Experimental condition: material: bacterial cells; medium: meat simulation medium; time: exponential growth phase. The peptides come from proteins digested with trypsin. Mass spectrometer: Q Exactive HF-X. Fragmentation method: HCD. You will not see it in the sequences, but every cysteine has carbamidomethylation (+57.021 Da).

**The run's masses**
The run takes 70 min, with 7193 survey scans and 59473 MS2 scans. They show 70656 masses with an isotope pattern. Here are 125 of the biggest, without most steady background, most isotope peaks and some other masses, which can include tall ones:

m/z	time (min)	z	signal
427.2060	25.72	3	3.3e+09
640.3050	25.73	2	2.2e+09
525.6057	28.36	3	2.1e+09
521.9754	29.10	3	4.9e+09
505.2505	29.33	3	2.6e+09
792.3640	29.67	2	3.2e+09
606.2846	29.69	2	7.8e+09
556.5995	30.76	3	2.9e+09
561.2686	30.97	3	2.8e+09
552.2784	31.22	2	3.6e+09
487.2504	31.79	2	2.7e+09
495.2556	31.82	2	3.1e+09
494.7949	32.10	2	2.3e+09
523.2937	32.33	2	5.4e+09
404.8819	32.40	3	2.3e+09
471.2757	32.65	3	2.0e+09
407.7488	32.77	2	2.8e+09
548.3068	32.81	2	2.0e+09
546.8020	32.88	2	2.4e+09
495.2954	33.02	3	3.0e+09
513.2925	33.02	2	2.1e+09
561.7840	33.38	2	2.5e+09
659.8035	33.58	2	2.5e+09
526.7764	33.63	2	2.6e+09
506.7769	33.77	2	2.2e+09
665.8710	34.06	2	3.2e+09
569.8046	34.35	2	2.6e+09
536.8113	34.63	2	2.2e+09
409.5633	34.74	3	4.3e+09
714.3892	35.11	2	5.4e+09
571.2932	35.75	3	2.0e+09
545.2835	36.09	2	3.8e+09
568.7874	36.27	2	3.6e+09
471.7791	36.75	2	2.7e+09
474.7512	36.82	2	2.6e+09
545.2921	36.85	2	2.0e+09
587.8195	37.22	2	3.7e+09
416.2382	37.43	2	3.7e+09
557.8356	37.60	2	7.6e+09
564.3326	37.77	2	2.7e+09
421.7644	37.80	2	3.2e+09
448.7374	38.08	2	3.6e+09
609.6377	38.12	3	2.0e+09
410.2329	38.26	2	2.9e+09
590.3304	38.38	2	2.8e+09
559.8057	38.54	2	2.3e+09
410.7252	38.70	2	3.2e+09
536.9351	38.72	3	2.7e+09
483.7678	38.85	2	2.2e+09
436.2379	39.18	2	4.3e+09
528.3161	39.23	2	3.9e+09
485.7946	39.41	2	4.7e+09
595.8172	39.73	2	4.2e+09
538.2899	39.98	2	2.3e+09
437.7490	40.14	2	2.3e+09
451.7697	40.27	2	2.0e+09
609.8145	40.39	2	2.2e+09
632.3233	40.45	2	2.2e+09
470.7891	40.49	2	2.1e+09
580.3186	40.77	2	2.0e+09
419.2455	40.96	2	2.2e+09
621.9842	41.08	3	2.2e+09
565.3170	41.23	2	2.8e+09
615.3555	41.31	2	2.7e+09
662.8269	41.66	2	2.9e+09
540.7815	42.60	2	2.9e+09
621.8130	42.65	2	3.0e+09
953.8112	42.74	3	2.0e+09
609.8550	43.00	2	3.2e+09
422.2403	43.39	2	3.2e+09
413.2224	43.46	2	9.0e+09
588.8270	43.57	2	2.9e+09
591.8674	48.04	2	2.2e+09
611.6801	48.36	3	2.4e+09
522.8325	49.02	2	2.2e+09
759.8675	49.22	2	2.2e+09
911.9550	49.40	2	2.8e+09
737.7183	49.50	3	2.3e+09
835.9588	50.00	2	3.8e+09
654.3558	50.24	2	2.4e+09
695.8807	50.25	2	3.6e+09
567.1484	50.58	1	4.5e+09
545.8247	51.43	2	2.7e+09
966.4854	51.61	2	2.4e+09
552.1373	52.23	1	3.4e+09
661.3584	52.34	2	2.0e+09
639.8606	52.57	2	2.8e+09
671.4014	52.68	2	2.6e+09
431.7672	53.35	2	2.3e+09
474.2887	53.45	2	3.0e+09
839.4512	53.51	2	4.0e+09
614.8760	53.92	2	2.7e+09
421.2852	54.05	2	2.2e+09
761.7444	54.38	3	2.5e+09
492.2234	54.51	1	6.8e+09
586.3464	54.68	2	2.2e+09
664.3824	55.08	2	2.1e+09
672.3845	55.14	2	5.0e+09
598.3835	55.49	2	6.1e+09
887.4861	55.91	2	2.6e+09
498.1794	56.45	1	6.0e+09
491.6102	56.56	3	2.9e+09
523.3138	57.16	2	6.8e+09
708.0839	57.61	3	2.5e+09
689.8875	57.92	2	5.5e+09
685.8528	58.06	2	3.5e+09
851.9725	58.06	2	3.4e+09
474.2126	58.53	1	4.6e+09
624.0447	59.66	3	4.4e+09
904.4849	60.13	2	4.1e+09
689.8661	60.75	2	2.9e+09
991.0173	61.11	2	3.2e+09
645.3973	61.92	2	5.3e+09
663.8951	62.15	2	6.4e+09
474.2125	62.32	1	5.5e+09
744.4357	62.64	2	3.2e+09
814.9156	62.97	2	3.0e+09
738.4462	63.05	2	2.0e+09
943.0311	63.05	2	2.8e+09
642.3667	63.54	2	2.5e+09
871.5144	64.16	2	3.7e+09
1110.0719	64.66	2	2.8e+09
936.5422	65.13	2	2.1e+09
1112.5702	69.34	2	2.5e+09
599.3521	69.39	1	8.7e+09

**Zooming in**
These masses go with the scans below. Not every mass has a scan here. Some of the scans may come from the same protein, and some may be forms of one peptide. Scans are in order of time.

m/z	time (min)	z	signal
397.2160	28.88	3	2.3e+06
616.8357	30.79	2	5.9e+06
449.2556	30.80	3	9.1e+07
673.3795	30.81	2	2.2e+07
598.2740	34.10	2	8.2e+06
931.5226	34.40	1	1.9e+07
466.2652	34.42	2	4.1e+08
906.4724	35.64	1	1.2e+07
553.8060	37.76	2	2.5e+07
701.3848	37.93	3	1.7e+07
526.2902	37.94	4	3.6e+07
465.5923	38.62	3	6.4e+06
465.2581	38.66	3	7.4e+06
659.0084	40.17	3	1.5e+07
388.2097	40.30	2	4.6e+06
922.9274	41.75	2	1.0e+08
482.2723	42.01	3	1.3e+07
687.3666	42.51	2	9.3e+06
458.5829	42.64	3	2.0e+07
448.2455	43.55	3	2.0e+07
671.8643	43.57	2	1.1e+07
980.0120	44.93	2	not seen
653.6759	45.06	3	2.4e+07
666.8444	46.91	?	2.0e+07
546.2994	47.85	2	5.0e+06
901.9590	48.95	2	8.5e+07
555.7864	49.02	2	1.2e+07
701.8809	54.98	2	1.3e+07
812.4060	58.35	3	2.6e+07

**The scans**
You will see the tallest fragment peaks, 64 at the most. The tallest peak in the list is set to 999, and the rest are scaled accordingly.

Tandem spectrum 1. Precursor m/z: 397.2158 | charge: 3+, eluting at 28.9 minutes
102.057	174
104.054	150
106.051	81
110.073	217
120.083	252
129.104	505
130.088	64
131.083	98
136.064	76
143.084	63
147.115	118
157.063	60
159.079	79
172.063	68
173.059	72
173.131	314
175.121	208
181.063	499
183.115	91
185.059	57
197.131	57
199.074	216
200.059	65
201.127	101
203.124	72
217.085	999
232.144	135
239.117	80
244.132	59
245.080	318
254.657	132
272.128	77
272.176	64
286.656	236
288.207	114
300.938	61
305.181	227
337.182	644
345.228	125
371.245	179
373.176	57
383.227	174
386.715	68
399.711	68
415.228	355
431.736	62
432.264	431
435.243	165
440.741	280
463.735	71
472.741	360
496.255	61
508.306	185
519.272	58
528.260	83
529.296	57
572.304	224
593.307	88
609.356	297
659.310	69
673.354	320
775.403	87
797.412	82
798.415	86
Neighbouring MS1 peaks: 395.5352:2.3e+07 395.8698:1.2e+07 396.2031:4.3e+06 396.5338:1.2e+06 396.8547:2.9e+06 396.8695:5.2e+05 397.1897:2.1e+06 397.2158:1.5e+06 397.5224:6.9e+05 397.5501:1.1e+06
Peak labels: 175.121 y1, 232.144 y2, 345.228 y3, 432.264 y4, 775.403 y7, 415.228 b4, 659.310 b6, 529.296 y10-18^2, 199.074 b2-17, 102.057 immonium E
Proposed sequence: NTAKDEVSLGR
Confidence: secure
From: Transcription elongation factor GreA (greA, A0A2R8A0Z4)

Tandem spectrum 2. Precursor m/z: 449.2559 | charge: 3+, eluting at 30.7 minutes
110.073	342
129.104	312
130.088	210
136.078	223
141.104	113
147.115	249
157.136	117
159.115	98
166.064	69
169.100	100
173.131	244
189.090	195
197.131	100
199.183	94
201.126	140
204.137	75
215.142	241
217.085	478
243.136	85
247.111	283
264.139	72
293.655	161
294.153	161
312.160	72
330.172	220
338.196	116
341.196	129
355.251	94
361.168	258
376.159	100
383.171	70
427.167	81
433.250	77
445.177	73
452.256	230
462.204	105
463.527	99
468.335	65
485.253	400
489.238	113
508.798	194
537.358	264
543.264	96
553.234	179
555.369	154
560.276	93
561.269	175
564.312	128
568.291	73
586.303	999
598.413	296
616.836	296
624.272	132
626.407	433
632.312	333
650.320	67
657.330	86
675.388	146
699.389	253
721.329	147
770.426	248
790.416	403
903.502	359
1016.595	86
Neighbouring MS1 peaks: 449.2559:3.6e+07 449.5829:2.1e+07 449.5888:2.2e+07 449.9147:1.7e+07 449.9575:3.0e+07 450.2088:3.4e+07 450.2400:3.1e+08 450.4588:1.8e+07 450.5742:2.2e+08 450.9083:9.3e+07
Peak labels: 147.115 y1, 433.250 y4, 675.388 y6, 338.196 y6^2, 790.416 y7, 903.502 y8, 452.256 y8^2, 1016.595 y9, 508.798 y9^2, 616.836 y11^2, 201.126 b2, 330.172 b3, 129.104 y1-18, 130.088 y1-17, 564.312 y10-18^2, 312.160 b3-18, 173.131 a2
Proposed sequence: LSEIIDNKNTAK
Confidence: secure
From: Transcription elongation factor GreA (greA, A0A2R8A0Z4)
Probable co-eluting peptide: RVVISAPASGDM(ox)K, 3+, precursor 449.58. Ions: 294.153 y2, 355.251 b3, 468.335 b4, 553.234 y5, 555.369 b5, 624.272 y6, 626.407 b6, 721.329 y7

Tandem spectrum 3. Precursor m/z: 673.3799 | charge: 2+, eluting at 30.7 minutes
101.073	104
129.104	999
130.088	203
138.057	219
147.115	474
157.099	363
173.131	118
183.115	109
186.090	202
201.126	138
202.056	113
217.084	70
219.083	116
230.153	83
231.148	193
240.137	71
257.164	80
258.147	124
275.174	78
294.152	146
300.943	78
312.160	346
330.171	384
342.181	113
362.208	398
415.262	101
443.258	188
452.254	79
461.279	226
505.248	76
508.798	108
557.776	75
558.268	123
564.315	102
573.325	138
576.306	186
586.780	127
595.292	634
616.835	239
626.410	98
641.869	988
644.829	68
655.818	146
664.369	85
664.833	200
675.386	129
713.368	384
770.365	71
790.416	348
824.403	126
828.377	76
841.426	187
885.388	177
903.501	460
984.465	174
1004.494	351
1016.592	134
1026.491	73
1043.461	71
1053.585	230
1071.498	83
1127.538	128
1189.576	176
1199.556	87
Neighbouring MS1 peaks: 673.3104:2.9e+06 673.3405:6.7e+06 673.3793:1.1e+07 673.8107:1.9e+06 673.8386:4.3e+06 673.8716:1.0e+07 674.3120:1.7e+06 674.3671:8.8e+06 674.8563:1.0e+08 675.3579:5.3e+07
Same neutral mass as scan 2, at another charge and at about the same time. Recurring here: that scan's y1, y6, y7, y8, y8^2, y9, y9^2 and y11^2.
Peak labels: 147.115 y1, 675.386 y6, 790.416 y7, 903.501 y8, 452.254 y8^2, 1016.592 y9, 508.798 y9^2, 573.325 y10^2, 616.835 y11^2, 201.126 b2, 330.171 b3, 443.258 b4, 129.104 y1-18, 130.088 y1-17, 564.315 y10-18^2, 183.115 b2-18, 312.160 b3-18, 173.131 a2, 415.262 a4, 664.369 precursor-18^2
Proposed sequence: LSEIIDNKNTAK
Confidence: secure
From: Transcription elongation factor GreA (greA, A0A2R8A0Z4)

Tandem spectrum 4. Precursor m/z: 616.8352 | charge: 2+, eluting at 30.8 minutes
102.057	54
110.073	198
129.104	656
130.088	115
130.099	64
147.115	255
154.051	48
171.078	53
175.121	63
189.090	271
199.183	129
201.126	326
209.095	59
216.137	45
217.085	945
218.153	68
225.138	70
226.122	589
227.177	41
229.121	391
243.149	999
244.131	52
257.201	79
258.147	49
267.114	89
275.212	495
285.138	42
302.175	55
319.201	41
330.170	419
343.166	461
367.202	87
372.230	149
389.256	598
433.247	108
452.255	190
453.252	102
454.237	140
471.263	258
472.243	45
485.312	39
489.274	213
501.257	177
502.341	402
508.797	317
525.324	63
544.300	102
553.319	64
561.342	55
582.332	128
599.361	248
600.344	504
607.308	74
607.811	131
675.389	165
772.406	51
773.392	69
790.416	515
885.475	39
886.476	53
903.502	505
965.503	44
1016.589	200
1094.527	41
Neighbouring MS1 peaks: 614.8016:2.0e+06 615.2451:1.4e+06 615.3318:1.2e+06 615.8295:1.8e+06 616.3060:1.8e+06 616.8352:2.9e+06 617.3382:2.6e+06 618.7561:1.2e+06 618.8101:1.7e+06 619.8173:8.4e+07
Against scan 3, this peptide measures about 113.09 Da lighter. The two peak together, so the shorter may have broken off the longer in the ion source. The peaks in common include that scan's y1, y6, y7, y8, y8^2, y9 and y9^2. Shifted by that mass: that scan's b3 to 217.085 (b2 here), b4 to 330.170 (b3 here).
Peak labels: 147.115 y1, 218.153 y2, 319.201 y3, 433.247 y4, 561.342 y5, 675.389 y6, 790.416 y7, 903.502 y8, 452.255 y8^2, 1016.589 y9, 508.797 y9^2, 217.085 b2, 330.170 b3, 129.104 y1-18, 130.088 y1-17, 201.126 y2-17, 772.406 y7-18, 773.392 y7-17, 886.476 y8-17, 189.090 a2, 302.175 a3, 343.166 int. IDN, 471.263 int. IDNK, 102.057 immonium E
Proposed sequence: SEIIDNKNTAK
Confidence: secure
From: Transcription elongation factor GreA (greA, A0A2R8A0Z4)

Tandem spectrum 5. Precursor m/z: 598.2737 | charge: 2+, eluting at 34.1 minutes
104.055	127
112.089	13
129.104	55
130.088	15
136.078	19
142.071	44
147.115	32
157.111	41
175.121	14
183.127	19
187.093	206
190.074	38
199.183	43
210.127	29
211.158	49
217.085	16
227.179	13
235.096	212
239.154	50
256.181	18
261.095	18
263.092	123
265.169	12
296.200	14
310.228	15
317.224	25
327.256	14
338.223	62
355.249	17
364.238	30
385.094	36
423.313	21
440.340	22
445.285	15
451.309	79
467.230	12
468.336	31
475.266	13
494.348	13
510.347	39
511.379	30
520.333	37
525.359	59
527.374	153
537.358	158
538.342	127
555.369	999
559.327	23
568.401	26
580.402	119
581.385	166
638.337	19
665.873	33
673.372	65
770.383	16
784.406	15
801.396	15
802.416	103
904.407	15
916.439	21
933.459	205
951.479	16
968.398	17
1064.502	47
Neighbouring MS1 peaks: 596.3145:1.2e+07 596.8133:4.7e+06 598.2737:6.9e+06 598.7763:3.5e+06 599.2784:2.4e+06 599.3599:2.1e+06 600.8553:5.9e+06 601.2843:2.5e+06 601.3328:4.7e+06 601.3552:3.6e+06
Peak labels: 147.115 y1, 317.224 y3, 445.285 y4, 559.327 y5, 673.372 y6, 802.416 y7, 933.459 y8, 467.230 y8^2, 1064.502 y9, 263.092 b2, 129.104 y1-18, 130.088 y1-17, 784.406 y7-18, 916.439 y8-17, 235.096 a2, 104.055 immonium M
Proposed sequence: MMMENNQGLK
Confidence: secure
From: MBL fold metallo-hydrolase (MX635_12465, A0AAW8RG79)

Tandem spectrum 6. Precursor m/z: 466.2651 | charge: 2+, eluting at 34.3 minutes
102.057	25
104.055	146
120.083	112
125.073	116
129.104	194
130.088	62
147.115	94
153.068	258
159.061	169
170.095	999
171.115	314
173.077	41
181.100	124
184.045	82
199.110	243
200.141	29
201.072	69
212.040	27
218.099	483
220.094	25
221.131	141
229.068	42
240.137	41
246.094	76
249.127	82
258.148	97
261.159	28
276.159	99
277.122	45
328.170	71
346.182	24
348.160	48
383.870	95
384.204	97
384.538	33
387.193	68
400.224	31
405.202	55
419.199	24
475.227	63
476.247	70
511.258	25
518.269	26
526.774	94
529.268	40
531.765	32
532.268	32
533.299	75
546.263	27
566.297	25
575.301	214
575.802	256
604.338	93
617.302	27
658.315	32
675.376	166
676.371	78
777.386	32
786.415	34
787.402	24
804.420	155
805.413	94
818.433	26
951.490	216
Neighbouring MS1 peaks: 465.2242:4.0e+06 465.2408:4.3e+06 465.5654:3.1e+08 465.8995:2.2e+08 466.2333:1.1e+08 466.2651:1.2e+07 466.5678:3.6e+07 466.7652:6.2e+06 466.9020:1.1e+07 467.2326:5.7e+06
Peak labels: 147.115 y1, 261.159 y2, 818.433 y7, 130.088 y1-17
Proposed sequence: LSEIIDNK
Confidence: probable
From: Transcription elongation factor GreA (greA, A0A2R8A0Z4)

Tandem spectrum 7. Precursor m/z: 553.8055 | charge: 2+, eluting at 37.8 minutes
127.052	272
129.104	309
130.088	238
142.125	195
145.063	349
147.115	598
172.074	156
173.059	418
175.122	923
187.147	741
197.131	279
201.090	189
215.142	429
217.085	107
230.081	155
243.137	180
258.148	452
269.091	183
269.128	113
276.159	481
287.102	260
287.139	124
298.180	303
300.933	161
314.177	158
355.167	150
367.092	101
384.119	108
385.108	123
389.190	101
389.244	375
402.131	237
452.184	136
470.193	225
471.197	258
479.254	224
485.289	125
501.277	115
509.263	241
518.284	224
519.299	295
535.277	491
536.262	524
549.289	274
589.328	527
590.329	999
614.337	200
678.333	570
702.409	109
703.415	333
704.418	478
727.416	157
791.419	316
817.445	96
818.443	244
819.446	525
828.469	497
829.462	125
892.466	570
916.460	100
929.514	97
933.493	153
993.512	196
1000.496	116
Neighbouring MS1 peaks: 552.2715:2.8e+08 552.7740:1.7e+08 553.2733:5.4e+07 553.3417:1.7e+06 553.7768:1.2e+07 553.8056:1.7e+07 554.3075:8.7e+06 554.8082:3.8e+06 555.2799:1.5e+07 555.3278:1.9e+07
Peak labels: 175.122 y1, 549.289 y4, 678.333 y5, 791.419 y6, 892.466 y7, 993.512 y8, 215.142 b2, 485.289 y4-64, 614.337 y5-64, 727.416 y6-64, 828.469 y7-64, 929.514 y8-64, 197.131 b2-18, 298.180 b3-18, 187.147 a2
Proposed sequence: ITTLENM(ox)IR
Confidence: secure
From: Transcription elongation factor GreA (greA, A0A2R8A0Z4)
Probable co-eluting peptide: DGNDLAEIEK, 2+, precursor 552.27. Ions: 147.115 y1, 173.059 b2, 276.159 y2, 287.102 b3, 389.244 y3, 402.131 b4, 589.328 y5, 702.409 y6, 817.445 y7

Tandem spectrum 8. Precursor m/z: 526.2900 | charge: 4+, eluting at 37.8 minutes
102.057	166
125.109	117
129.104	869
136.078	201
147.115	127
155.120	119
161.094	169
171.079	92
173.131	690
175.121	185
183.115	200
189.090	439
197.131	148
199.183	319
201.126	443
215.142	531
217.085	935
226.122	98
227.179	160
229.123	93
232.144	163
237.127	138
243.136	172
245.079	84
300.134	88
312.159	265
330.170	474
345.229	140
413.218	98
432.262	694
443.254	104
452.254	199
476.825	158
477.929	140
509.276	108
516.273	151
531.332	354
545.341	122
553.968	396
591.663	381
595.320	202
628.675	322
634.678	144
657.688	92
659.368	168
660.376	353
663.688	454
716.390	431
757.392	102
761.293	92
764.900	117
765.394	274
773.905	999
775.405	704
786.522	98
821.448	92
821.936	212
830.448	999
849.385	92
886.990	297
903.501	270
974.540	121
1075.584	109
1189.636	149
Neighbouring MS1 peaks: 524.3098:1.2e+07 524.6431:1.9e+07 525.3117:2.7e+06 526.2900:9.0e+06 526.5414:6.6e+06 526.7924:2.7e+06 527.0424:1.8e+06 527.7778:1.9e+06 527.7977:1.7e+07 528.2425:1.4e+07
Compared with scan 2, the neutral mass is about 756.39 Da heavier. Shared peaks include that scan's b2 and b3. Moved by the same mass, divided by the ion's charge: that scan's y1 to 903.501 (y8 here), y4 to 1189.636 (y11 here), y6^2 to 716.390 (y13^2 here), y8^2 to 830.448 (y15^2 here), y9^2 to 886.990 (y16^2 here).
Peak labels: 175.121 y1, 232.144 y2, 345.229 y3, 432.262 y4, 531.332 y5, 660.376 y6, 775.405 y7, 903.501 y8, 452.254 y8^2, 974.540 y9, 1075.584 y10, 1189.636 y11, 595.320 y11^2, 659.368 y12^2, 716.390 y13^2, 477.929 y13^3, 773.905 y14^2, 516.273 y14^3, 830.448 y15^2, 553.968 y15^3, 886.990 y16^2, 591.663 y16^3, 634.678 y17^3, 663.688 y18^3, 201.126 b2, 330.170 b3, 443.254 b4, 757.392 y7-18, 764.900 y14-18^2, 765.394 y14-17^2, 821.448 y15-18^2, 821.936 y15-17^2, 183.115 b2-18, 312.159 b3-18, 173.131 a2, 189.090 int. SE-28, 199.183 int. II-28, 215.142 int. EI-28, 217.085 int. SE, 227.179 int. II, 229.123 int. ID, 243.136 int. EI, 245.079 int. DE, 102.057 immonium E
Proposed sequence: LSEIIDNKNTAKDEVSLGR
Confidence: secure
From: Transcription elongation factor GreA (greA, A0A2R8A0Z4)

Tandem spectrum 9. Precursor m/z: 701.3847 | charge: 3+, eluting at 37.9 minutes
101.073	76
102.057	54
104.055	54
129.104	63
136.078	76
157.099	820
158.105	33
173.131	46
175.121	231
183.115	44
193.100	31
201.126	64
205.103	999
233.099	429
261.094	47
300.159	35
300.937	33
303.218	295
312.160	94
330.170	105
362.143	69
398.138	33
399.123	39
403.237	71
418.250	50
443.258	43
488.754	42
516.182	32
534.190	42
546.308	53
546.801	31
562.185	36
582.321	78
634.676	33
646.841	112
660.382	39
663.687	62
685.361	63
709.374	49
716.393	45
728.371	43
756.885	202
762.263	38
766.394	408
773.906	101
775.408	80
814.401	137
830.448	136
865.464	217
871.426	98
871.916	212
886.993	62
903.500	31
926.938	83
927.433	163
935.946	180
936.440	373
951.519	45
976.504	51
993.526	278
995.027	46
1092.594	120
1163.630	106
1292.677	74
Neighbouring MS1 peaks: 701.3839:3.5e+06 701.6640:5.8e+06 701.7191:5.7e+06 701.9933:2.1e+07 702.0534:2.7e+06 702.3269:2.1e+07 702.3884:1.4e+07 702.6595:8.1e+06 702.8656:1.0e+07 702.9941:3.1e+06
The same neutral mass as scan 8, in a different charge state and at about the same time. Recurring here: scan 8's y7, y8, y13^2, y14^2, y15^2, y16^2, y17^3 and y18^3.
Peak labels: 175.121 y1, 660.382 y6, 775.408 y7, 903.500 y8, 716.393 y13^2, 773.906 y14^2, 830.448 y15^2, 886.993 y16^2, 951.519 y17^2, 634.676 y17^3, 995.027 y18^2, 663.687 y18^3, 201.126 b2, 330.170 b3, 443.258 b4, 183.115 b2-18, 312.160 b3-18, 173.131 a2, 102.057 immonium E
Proposed sequence: LSEIIDNKNTAKDEVSLGR
Confidence: probable
From: Transcription elongation factor GreA (greA, A0A2R8A0Z4)
Probable co-eluting peptide: TMENDGYEAVQVGYQDKR, 3+, precursor 701.66. Ions: 233.099 b2, 303.218 y2, 362.143 b3, 418.250 y3, 546.308 y4, 709.374 y5, 766.394 y6, 865.464 y7, 993.526 y8, 1092.594 y9, 1163.630 y10, 1292.677 y11

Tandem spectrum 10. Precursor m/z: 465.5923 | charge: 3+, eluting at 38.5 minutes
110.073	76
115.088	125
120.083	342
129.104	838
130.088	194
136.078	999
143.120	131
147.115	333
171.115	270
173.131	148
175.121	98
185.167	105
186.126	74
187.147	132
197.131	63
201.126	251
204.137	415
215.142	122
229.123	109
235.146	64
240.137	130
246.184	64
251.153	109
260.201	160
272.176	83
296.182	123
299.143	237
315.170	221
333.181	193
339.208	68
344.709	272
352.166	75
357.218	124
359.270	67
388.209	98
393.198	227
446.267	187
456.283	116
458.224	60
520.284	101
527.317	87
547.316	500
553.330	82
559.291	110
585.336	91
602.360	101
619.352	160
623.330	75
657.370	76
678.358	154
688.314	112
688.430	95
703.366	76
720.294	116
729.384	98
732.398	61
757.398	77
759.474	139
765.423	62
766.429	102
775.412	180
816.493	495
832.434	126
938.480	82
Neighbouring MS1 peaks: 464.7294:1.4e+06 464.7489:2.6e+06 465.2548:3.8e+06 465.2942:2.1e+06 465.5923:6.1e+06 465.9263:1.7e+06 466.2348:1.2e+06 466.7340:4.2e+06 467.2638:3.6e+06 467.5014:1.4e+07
Peak labels: 147.115 y1, 204.137 y2, 333.181 y3, 446.267 y4, 547.316 y5, 678.358 y6, 775.412 y7, 388.209 y7^2, 938.480 y8, 229.123 b2, 357.218 b3, 456.283 b4, 619.352 b5, 129.104 y1-18, 130.088 y1-17, 186.126 y2-18, 315.170 y3-18, 757.398 y7-18, 339.208 b3-18, 201.126 a2, 187.147 int. TL-28, 197.131 int. TL-18, 215.142 int. TL, 520.284 int. EKVY, 136.078 immonium Y
Proposed sequence: VEKVYPMTLEGK as its M+1 isotope
Confidence: secure
From: Transcription elongation factor GreA (greA, A0A2R8A0Z4)

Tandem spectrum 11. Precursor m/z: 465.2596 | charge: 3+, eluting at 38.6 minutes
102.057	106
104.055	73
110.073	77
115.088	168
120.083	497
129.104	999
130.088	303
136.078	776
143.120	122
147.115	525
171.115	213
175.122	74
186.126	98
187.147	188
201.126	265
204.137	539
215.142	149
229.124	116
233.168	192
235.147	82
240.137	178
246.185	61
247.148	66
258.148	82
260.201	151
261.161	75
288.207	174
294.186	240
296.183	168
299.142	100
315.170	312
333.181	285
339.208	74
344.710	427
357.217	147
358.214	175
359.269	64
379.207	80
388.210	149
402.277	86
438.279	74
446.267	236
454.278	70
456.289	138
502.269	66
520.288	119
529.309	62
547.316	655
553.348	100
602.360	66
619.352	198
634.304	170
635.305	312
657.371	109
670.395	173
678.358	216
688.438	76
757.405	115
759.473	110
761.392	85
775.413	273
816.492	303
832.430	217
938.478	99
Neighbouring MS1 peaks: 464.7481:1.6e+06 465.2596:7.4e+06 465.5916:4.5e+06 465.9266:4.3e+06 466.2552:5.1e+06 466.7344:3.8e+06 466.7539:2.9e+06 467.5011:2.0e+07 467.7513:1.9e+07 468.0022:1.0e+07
Peak labels: 147.115 y1, 204.137 y2, 333.181 y3, 446.267 y4, 547.316 y5, 678.358 y6, 775.413 y7, 388.210 y7^2, 938.478 y8, 229.124 b2, 357.217 b3, 456.289 b4, 619.352 b5, 129.104 y1-18, 130.088 y1-17, 186.126 y2-18, 315.170 y3-18, 529.309 y5-18, 757.405 y7-18, 379.207 y7-18^2, 339.208 b3-18, 438.279 b4-18, 201.126 a2, 187.147 int. TL-28, 215.142 int. TL, 240.137 int. EK-18, 258.148 int. EK, 102.057 immonium E, 104.055 immonium M, 136.078 immonium Y
Proposed sequence: VEKVYPMTLEGK
Confidence: secure
From: Transcription elongation factor GreA (greA, A0A2R8A0Z4)

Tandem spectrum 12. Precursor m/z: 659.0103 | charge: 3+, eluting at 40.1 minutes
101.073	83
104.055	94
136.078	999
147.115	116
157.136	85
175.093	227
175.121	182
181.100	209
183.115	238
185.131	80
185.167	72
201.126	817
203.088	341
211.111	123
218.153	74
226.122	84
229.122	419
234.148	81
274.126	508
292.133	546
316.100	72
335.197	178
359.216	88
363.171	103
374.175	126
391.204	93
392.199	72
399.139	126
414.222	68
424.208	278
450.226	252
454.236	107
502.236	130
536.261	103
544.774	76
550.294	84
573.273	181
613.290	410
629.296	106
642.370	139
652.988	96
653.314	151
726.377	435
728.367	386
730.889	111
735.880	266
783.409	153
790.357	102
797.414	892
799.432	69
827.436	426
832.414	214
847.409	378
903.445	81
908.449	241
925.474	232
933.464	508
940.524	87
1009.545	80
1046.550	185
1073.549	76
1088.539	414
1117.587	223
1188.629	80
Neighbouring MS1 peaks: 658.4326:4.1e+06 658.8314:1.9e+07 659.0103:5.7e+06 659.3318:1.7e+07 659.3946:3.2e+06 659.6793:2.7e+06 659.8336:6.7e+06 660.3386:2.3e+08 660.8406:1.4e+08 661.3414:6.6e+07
Peak labels: 147.115 y1, 847.409 y8, 424.208 y8^2, 629.296 b5, 728.367 b6, 827.436 b7, 414.222 b7^2, 940.524 b8, 783.409 y8-64, 1009.545 b9-18, 101.073 immonium Q, 104.055 immonium M
Proposed sequence: RIDDEVVISTPGGDM(ox)QVK
Confidence: probable
From: Transcription elongation factor GreA (greA, A0A2R8A0Z4)
Probable co-eluting peptide: EVYQALYDTSK, 2+, precursor 658.83. Ions: 229.122 b2, 234.148 y2, 335.197 y3, 450.226 y4, 613.290 y5, 726.377 y6, 797.414 y7, 925.474 y8, 1088.539 y9

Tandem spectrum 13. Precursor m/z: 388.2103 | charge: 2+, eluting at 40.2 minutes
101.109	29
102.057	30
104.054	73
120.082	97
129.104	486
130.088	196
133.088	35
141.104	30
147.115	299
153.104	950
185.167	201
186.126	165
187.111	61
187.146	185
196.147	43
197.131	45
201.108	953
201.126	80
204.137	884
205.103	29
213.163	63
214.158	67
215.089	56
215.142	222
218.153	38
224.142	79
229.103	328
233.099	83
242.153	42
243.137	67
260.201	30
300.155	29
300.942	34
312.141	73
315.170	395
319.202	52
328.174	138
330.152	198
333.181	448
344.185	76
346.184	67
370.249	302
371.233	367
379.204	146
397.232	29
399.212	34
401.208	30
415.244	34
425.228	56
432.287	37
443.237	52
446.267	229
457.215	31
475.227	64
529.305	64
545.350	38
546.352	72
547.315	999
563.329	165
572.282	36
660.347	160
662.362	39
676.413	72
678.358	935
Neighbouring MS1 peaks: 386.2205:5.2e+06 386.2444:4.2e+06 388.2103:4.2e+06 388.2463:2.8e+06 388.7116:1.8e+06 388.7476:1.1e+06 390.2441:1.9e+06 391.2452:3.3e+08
Compared with scan 11, the neutral mass is about 618.35 Da lighter. Recurring here: that scan's y1, y2, y3, y4, y5 and y6.
Peak labels: 147.115 y1, 204.137 y2, 333.181 y3, 446.267 y4, 547.315 y5, 678.358 y6, 229.103 b2, 330.152 b3, 443.237 b4, 572.282 b5, 129.104 y1-18, 130.088 y1-17, 186.126 y2-18, 187.111 y2-17, 315.170 y3-18, 529.305 y5-18, 660.347 y6-18, 312.141 b3-18, 425.228 b4-18, 201.108 a2, 415.244 a4, 379.204 precursor-18^2, 187.146 int. TL-28, 197.131 int. TL-18, 205.103 int. MT-28, 215.089 int. MT-18, 215.142 int. TL, 233.099 int. MT, 243.137 int. LE, 328.174 int. MTL-18, 344.185 int. TLE, 346.184 int. MTL, 401.208 int. TLEG, 475.227 int. MTLE, 101.109 immonium K, 102.057 immonium E, 104.054 immonium M
Proposed sequence: PMTLEGK
Confidence: secure
From: Transcription elongation factor GreA (greA, A0A2R8A0Z4)

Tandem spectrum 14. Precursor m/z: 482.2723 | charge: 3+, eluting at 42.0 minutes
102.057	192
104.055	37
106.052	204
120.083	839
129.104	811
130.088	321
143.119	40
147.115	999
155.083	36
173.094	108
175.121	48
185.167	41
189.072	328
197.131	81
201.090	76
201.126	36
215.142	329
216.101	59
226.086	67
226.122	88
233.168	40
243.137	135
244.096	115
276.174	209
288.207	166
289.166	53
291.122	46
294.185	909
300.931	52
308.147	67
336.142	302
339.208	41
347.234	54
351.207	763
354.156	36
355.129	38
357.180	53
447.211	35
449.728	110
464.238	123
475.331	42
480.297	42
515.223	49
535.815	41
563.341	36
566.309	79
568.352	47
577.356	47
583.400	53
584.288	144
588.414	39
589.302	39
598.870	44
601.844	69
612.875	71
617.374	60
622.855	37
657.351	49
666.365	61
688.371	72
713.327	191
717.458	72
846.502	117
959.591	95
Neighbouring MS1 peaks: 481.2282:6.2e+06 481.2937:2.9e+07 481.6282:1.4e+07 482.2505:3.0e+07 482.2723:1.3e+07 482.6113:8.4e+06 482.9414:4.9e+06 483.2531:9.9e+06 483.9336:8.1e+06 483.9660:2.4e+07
Peak labels: 147.115 y1, 347.234 y3, 475.331 y4, 588.414 y5, 717.458 y6, 846.502 y7, 959.591 y8, 480.297 y8^2, 601.844 y10^2, 666.365 y11^2, 243.137 b2, 357.180 b3, 129.104 y1-18, 130.088 y1-17, 535.815 y9-18^2, 215.142 a2, 102.057 immonium E
Proposed sequence: LENELEELKTVK
Confidence: probable
From: Transcription elongation factor GreA (greA, A0A2R8A0Z4)

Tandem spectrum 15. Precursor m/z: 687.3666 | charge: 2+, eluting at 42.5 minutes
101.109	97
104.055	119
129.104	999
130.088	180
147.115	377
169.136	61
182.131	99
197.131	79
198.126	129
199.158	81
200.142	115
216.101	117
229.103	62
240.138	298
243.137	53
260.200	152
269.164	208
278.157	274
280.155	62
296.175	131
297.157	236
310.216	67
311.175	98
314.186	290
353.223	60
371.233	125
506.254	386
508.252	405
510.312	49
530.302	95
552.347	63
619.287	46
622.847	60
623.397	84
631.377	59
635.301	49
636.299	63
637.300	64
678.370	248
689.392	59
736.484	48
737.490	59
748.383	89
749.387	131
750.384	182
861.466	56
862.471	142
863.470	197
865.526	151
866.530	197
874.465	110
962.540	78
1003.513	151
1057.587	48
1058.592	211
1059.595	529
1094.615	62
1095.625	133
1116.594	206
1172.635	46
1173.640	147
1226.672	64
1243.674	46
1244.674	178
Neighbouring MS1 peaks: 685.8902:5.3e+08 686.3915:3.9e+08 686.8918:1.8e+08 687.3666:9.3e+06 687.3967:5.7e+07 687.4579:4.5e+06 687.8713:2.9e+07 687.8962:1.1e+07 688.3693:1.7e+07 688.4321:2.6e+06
Peak labels: 147.115 y1, 260.200 y2, 631.377 y5, 874.465 y7, 1003.513 y8, 1116.594 y9, 1244.674 y10, 622.847 y10^2, 371.233 b3, 129.104 y1-18, 130.088 y1-17, 1226.672 y10-18, 240.138 b2-18, 353.223 b3-18, 678.370 precursor-18^2, 101.109 immonium K
Proposed sequence: EKLENELEELK
Confidence: probable
From: Transcription elongation factor GreA (greA, A0A2R8A0Z4)
Probable co-eluting peptide: KANPVILEPMMK, 2+, precursor 685.89. Ions: 200.142 b2, 278.157 y2, 314.186 b3, 506.254 y4, 510.312 b5, 623.397 b6, 635.301 y5, 736.484 b7, 748.383 y6, 861.466 y7, 865.526 b8, 1057.587 y9

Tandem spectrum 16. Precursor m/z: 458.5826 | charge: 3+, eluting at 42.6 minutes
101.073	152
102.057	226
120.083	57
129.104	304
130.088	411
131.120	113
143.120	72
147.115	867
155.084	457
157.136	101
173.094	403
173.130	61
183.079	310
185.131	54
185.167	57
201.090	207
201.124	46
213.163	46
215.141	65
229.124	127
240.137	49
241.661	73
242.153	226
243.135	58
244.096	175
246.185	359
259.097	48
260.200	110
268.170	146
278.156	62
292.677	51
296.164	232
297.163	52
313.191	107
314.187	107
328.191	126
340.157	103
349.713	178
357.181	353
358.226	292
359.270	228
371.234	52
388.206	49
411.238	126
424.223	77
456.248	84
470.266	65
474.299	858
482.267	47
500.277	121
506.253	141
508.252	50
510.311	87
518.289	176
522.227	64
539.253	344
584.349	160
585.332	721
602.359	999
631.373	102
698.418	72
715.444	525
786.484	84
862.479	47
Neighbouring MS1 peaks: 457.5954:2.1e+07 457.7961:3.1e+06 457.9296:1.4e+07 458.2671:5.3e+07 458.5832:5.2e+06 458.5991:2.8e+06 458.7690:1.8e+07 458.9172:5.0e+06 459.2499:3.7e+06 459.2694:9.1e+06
The same neutral mass as scan 15, at another charge and at about the same time. The peaks in common include scan 15's b3, y1, y2 and y5.
Peak labels: 147.115 y1, 260.200 y2, 518.289 y4, 631.373 y5, 371.234 b3, 500.277 b4, 129.104 y1-18, 130.088 y1-17, 240.137 b2-18, 482.267 b4-18, 102.057 a1
Proposed sequence: EKLENELEELK
Confidence: secure
From: Transcription elongation factor GreA (greA, A0A2R8A0Z4)
Probable co-eluting peptide: EALQDLVK, 2+, precursor 458.27. Ions: 201.090 b2, 246.185 y2, 359.270 y3, 474.299 y4, 602.359 y5, 715.444 y6, 786.484 y7

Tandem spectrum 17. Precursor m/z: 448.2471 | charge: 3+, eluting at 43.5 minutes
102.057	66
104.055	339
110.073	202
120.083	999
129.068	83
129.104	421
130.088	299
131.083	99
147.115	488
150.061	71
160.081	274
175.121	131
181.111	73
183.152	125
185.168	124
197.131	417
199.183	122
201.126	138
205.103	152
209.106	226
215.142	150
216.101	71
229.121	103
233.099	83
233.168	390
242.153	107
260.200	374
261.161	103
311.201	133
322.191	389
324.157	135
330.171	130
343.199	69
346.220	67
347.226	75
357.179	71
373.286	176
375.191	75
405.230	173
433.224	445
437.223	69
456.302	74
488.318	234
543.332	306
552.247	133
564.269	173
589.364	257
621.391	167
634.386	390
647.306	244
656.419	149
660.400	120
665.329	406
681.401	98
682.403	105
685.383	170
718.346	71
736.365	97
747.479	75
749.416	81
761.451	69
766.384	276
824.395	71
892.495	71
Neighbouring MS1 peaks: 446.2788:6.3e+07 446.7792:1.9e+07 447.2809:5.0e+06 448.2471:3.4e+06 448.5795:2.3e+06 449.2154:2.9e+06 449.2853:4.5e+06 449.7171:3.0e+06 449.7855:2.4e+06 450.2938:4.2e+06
Peak labels: 147.115 y1, 260.200 y2, 373.286 y3, 488.318 y4, 589.364 y5, 660.400 y6, 761.451 y7, 892.495 y8, 405.230 y11^3, 129.104 y1-18, 130.088 y1-17, 322.191 y6-17^2, 433.224 b4-18, 564.269 b5-18, 102.057 a1, 215.142 a2, 330.171 int. TDI, 104.055 immonium M, 110.073 immonium H
Proposed sequence: ELAHMTATDILK
Confidence: secure
From: MBL fold metallo-hydrolase (MX635_12465, A0AAW8RG79)

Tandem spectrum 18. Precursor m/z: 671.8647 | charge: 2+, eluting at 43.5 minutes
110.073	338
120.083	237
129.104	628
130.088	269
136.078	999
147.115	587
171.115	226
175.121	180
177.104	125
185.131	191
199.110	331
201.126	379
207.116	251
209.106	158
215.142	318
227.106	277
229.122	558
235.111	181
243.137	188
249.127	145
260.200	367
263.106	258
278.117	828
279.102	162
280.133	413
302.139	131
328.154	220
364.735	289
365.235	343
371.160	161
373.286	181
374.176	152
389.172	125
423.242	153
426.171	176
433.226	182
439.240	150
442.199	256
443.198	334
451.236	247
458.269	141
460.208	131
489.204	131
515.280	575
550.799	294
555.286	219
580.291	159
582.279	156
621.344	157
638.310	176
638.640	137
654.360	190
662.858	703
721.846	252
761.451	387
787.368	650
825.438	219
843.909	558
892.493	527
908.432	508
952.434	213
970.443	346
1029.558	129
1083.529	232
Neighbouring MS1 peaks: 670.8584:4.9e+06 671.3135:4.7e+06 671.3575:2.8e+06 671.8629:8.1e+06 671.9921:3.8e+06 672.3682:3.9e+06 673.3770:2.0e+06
The same neutral mass as scan 17, in a different charge state and at about the same time. Recurring here: scan 17's y1, y2, y3, y7 and y8.
Peak labels: 147.115 y1, 260.200 y2, 373.286 y3, 761.451 y7, 892.493 y8, 1029.558 y9, 515.280 y9^2, 550.799 y10^2, 243.137 b2, 451.236 b4, 582.279 b5, 970.443 b9, 1083.529 b10, 129.104 y1-18, 130.088 y1-17, 433.226 b4-18, 952.434 b9-18, 215.142 a2, 423.242 a4, 662.858 precursor-18^2, 389.172 int. TATD, 110.073 immonium H
Proposed sequence: ELAHMTATDILK
Confidence: secure
From: MBL fold metallo-hydrolase (MX635_12465, A0AAW8RG79)

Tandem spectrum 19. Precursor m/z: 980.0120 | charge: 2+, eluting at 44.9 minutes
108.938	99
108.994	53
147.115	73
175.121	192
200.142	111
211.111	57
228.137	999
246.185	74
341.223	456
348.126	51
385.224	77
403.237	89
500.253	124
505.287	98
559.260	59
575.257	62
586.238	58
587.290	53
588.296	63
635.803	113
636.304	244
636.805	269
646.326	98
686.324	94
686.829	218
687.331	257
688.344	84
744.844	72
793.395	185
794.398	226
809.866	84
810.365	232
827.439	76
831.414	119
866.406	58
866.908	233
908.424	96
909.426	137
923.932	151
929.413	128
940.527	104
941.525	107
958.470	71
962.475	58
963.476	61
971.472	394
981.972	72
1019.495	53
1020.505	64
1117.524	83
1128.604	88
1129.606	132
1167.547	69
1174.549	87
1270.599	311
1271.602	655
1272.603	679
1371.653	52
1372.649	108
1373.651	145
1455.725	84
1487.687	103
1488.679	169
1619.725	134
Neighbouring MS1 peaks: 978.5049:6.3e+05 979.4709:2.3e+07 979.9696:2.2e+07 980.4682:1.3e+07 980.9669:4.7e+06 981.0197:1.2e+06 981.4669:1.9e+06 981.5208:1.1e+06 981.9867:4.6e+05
Against scan 12, this peptide measures about 16.00 Da lighter. The peaks in common include that scan's b7, b8 and y1. Moved by the same mass: scan 12's y8 to 831.414.
Peak labels: 147.115 y1, 246.185 y2, 505.287 y4, 831.414 y8, 1019.495 y10, 385.224 b3, 500.253 b4, 827.439 b7, 940.527 b8, 1128.604 b10, 793.395 b15^2, 941.525 b8 13C, 1020.505 y10 13C
Proposed sequence: RIDDEVVISTPGGDMQVK
Confidence: probable
From: Transcription elongation factor GreA (greA, A0A2R8A0Z4)

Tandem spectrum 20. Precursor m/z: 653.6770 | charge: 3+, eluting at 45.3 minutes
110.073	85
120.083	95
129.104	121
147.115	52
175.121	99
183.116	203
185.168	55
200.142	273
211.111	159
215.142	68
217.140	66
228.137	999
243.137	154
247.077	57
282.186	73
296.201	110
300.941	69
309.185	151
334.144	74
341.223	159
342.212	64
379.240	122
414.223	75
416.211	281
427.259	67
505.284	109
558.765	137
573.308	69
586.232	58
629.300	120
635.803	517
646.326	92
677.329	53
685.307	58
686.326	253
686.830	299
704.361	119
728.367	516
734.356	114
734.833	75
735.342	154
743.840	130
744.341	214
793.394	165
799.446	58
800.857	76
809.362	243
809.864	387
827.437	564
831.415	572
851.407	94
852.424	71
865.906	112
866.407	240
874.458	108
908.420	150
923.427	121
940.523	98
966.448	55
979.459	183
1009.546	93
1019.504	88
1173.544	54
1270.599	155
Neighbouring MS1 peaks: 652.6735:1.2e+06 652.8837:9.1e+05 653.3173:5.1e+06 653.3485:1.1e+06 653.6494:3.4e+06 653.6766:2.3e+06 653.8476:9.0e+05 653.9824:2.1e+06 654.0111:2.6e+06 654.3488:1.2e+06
Same neutral mass as scan 19, in a different charge state and at about the same time. Recurring here: scan 19's b7, b8, b15^2, y1, y4, y8 and y10.
Peak labels: 147.115 y1, 505.284 y4, 734.356 y7, 831.415 y8, 416.211 y8^2, 1019.504 y10, 629.300 b5, 728.367 b6, 827.437 b7, 414.223 b7^2, 940.523 b8, 793.394 b15^2, 129.104 y1-18, 1009.546 b9-18, 799.446 a7
Proposed sequence: RIDDEVVISTPGGDMQVK
Confidence: secure
From: Transcription elongation factor GreA (greA, A0A2R8A0Z4)

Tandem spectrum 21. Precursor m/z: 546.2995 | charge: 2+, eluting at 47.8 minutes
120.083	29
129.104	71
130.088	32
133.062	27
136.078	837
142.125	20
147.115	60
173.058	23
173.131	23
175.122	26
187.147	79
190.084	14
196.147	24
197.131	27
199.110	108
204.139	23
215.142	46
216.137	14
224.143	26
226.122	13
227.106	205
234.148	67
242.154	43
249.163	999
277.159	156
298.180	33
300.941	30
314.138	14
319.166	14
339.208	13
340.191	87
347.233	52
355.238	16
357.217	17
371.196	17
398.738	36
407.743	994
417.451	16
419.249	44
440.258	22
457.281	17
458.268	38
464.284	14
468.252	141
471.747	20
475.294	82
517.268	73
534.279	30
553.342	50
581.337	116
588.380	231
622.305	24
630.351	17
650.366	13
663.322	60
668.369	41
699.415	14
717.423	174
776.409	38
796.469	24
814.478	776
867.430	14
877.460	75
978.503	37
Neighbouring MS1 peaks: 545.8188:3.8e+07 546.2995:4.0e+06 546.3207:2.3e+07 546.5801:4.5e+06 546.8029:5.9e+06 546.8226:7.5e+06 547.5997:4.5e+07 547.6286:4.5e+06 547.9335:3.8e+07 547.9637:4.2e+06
Relative to scan 7, this peptide measures about 15.01 Da lighter. Recurring here: scan 7's b2 and y1. Shifted by that mass: that scan's y4 to 534.279, y5 to 663.322, y6 to 776.409, y7 to 877.460, y8 to 978.503.
Peak labels: 175.122 y1, 419.249 y3, 534.279 y4, 663.322 y5, 776.409 y6, 877.460 y7, 978.503 y8, 215.142 b2, 197.131 b2-18, 298.180 b3-18, 187.147 a2
Proposed sequence: ITTLEN(deam)MIR
Confidence: probable
From: Transcription elongation factor GreA (greA, A0A2R8A0Z4)

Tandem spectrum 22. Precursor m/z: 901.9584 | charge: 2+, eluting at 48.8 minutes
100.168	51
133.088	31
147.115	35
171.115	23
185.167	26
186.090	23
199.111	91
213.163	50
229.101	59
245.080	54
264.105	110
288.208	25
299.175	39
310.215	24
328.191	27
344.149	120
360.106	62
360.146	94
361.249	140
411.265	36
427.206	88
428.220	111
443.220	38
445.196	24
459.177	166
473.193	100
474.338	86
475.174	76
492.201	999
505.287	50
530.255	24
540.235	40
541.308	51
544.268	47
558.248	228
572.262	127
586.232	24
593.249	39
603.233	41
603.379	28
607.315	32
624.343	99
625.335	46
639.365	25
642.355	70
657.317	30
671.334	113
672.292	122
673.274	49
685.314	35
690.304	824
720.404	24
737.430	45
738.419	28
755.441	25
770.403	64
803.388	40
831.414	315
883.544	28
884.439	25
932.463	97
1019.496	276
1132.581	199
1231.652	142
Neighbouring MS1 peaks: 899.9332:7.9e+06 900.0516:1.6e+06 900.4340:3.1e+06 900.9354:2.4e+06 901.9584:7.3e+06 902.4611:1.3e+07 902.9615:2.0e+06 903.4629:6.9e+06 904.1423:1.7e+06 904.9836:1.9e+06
Relative to scan 20, the neutral mass is about 156.11 Da lighter. Recurring here: that scan's y1, y4, y8 and y10. Shifted by that mass: that scan's b5 to 473.193 (b4 here), b6 to 572.262 (b5 here), b7 to 671.334 (b6 here).
Peak labels: 147.115 y1, 505.287 y4, 831.414 y8, 932.463 y9, 1019.496 y10, 1132.581 y11, 1231.652 y12, 344.149 b3, 473.193 b4, 572.262 b5, 671.334 b6, 445.196 a4, 544.268 a5, 328.191 int. EVV, 360.106 int. DDE, 443.220 int. DEVV, 459.177 int. DDEV, 586.232 int. PGGDMQ
Proposed sequence: IDDEVVISTPGGDMQVK
Confidence: secure
From: Transcription elongation factor GreA (greA, A0A2R8A0Z4)

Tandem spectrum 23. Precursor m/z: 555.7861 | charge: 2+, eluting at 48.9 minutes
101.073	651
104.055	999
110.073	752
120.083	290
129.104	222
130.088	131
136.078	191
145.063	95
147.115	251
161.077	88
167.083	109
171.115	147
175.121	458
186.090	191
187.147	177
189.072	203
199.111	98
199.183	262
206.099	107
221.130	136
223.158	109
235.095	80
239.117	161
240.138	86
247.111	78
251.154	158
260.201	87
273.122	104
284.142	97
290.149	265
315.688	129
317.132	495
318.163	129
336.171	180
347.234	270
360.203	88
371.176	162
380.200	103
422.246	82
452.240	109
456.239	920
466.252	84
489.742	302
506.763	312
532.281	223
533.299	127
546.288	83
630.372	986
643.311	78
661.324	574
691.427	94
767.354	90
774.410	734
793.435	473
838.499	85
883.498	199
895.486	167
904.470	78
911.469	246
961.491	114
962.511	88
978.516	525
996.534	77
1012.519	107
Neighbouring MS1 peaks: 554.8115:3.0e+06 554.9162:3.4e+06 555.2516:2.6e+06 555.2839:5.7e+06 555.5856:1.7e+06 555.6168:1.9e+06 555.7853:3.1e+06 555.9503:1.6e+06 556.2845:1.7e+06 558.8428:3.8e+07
Peak labels: 147.115 y1, 260.201 y2, 347.234 y3, 630.372 y5, 315.688 y5^2, 793.435 y6, 978.516 y8, 189.072 b2, 317.132 b3, 129.104 y1-18, 130.088 y1-17, 904.470 y7-17, 961.491 y8-17, 161.077 a2, 371.176 int. PWS, 101.073 immonium Q, 104.055 immonium M, 136.078 immonium Y
Proposed sequence: MGQYPWSLK as its M+1 isotope
Confidence: secure
From: MBL fold metallo-hydrolase (MX635_12465, A0AAW8RG79)

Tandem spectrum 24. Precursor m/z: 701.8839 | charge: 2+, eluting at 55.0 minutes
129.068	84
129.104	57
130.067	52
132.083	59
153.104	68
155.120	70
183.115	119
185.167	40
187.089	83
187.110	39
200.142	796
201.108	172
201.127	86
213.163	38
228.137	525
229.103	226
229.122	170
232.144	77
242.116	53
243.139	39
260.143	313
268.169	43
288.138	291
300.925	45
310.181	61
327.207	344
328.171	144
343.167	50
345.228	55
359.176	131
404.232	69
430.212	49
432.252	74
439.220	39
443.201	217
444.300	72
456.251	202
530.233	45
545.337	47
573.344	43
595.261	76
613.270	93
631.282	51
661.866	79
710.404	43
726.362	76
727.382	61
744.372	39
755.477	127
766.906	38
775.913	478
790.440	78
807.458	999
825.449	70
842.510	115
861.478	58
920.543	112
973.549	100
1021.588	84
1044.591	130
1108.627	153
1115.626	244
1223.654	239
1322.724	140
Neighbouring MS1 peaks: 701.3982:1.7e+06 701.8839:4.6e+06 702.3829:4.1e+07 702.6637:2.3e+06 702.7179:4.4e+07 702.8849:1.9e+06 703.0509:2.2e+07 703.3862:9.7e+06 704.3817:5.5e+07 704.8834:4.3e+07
Peak labels: 432.252 y4, 545.337 y5, 755.477 y7, 842.510 y8, 973.549 y9, 1044.591 y10, 1115.626 y11, 288.138 b2, 359.176 b3, 430.212 b4, 129.104 y1-18, 260.143 a2
Proposed sequence: TWAAMSPIIGEVK
Confidence: secure
From: MBL fold metallo-hydrolase (MX635_12465, A0AAW8RG79)
Probable co-eluting peptide: NLVEVPMVDSTIPHEVIGR, 3+, precursor 702.38. Ions: 228.137 b2, 232.144 y2, 327.207 b3, 345.228 y3, 444.300 y4, 456.251 b4, 573.344 y5, 710.404 y6, 807.458 y7, 920.543 y8, 1021.588 y9, 1108.627 y10, 1223.654 y11, 1322.724 y12

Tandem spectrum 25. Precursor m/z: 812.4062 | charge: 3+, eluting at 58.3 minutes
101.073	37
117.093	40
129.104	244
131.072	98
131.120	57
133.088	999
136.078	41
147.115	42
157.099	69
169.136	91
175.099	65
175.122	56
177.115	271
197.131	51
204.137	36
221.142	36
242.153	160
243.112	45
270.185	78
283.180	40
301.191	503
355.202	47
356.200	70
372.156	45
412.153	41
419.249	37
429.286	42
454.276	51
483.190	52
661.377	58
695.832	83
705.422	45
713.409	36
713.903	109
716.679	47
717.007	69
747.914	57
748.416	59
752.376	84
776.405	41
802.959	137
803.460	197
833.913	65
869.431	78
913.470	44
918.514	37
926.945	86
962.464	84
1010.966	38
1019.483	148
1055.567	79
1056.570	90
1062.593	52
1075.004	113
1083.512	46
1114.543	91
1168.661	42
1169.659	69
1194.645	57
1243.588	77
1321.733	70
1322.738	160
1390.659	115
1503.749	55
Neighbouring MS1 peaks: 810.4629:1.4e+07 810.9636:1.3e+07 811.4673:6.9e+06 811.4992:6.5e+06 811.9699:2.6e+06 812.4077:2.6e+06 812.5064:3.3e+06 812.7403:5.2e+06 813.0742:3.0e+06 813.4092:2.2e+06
Peak labels: 175.122 y1, 419.249 y3, 661.377 y5, 776.405 y6, 913.470 y7, 1114.543 y9, 1243.588 y10, 1390.659 y11, 695.832 y11^2, 1503.749 y12, 752.376 y12^2, 833.913 y13^2, 869.431 y14^2, 926.945 y15^2, 962.464 y16^2, 1019.483 y17^2, 1083.512 y18^2, 157.099 b2, 270.185 b3, 1010.966 y17-17^2, 1075.004 y18-17^2, 129.104 a2, 356.200 int. IQN, 372.156 int. NADA, 101.073 immonium Q, 136.078 immonium Y
Proposed sequence: GVIQNADAYLFESNHDLEMLR
Confidence: secure
From: MBL fold metallo-hydrolase (MX635_12465, A0AAW8RG79)

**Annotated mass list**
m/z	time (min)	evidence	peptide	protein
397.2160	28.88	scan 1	NTAKDEVSLGR	greA
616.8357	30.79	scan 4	SEIIDNKNTAK	greA
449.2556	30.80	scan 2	LSEIIDNKNTAK	greA
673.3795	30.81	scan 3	LSEIIDNKNTAK	greA
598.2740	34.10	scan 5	MMMENNQGLK	MBL fold metallo-hydrolase (A0AAW8RG79)
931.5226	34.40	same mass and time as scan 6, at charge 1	LSEIIDNK	greA
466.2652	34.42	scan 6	LSEIIDNK	greA
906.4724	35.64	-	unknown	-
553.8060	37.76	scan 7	ITTLENM(ox)IR	greA
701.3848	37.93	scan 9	LSEIIDNKNTAKDEVSLGR	greA
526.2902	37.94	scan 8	LSEIIDNKNTAKDEVSLGR	greA
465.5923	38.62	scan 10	VEKVYPMTLEGK as its M+1 isotope	greA
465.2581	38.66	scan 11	VEKVYPMTLEGK	greA
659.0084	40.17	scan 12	RIDDEVVISTPGGDM(ox)QVK	greA
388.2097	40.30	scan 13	PMTLEGK	greA
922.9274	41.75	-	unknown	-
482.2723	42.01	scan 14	LENELEELKTVK	greA
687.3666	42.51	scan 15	EKLENELEELK	greA
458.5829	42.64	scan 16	EKLENELEELK	greA
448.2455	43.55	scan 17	ELAHMTATDILK	MBL fold metallo-hydrolase (A0AAW8RG79)
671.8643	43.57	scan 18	ELAHMTATDILK	MBL fold metallo-hydrolase (A0AAW8RG79)
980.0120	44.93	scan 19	RIDDEVVISTPGGDMQVK	greA
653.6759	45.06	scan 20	RIDDEVVISTPGGDMQVK	greA
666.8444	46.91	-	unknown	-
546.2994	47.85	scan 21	ITTLEN(deam)MIR	greA
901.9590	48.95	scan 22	IDDEVVISTPGGDMQVK	greA
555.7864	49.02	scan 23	MGQYPWSLK as its M+1 isotope	MBL fold metallo-hydrolase (A0AAW8RG79)
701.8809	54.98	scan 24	TWAAMSPIIGEVK	MBL fold metallo-hydrolase (A0AAW8RG79)
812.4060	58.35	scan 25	GVIQNADAYLFESNHDLEMLR	MBL fold metallo-hydrolase (A0AAW8RG79)

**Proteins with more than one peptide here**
- Scans 1, 2, 3, 4, 6, 7, 8, 9, 10, 11, 12, 13, 14, 15, 16, 19, 20, 21 and 22: 12 peptides of Transcription elongation factor GreA (greA, A0A2R8A0Z4). These scans cover residues 2-27, 64-91 and 135-152 of its 157 residues.
- Scans 5, 17, 18, 23, 24 and 25: 5 peptides of MBL fold metallo-hydrolase (MX635_12465, A0AAW8RG79). These scans cover residues 1-10, 90-102, 161-190 and 233-244 of its 270 residues.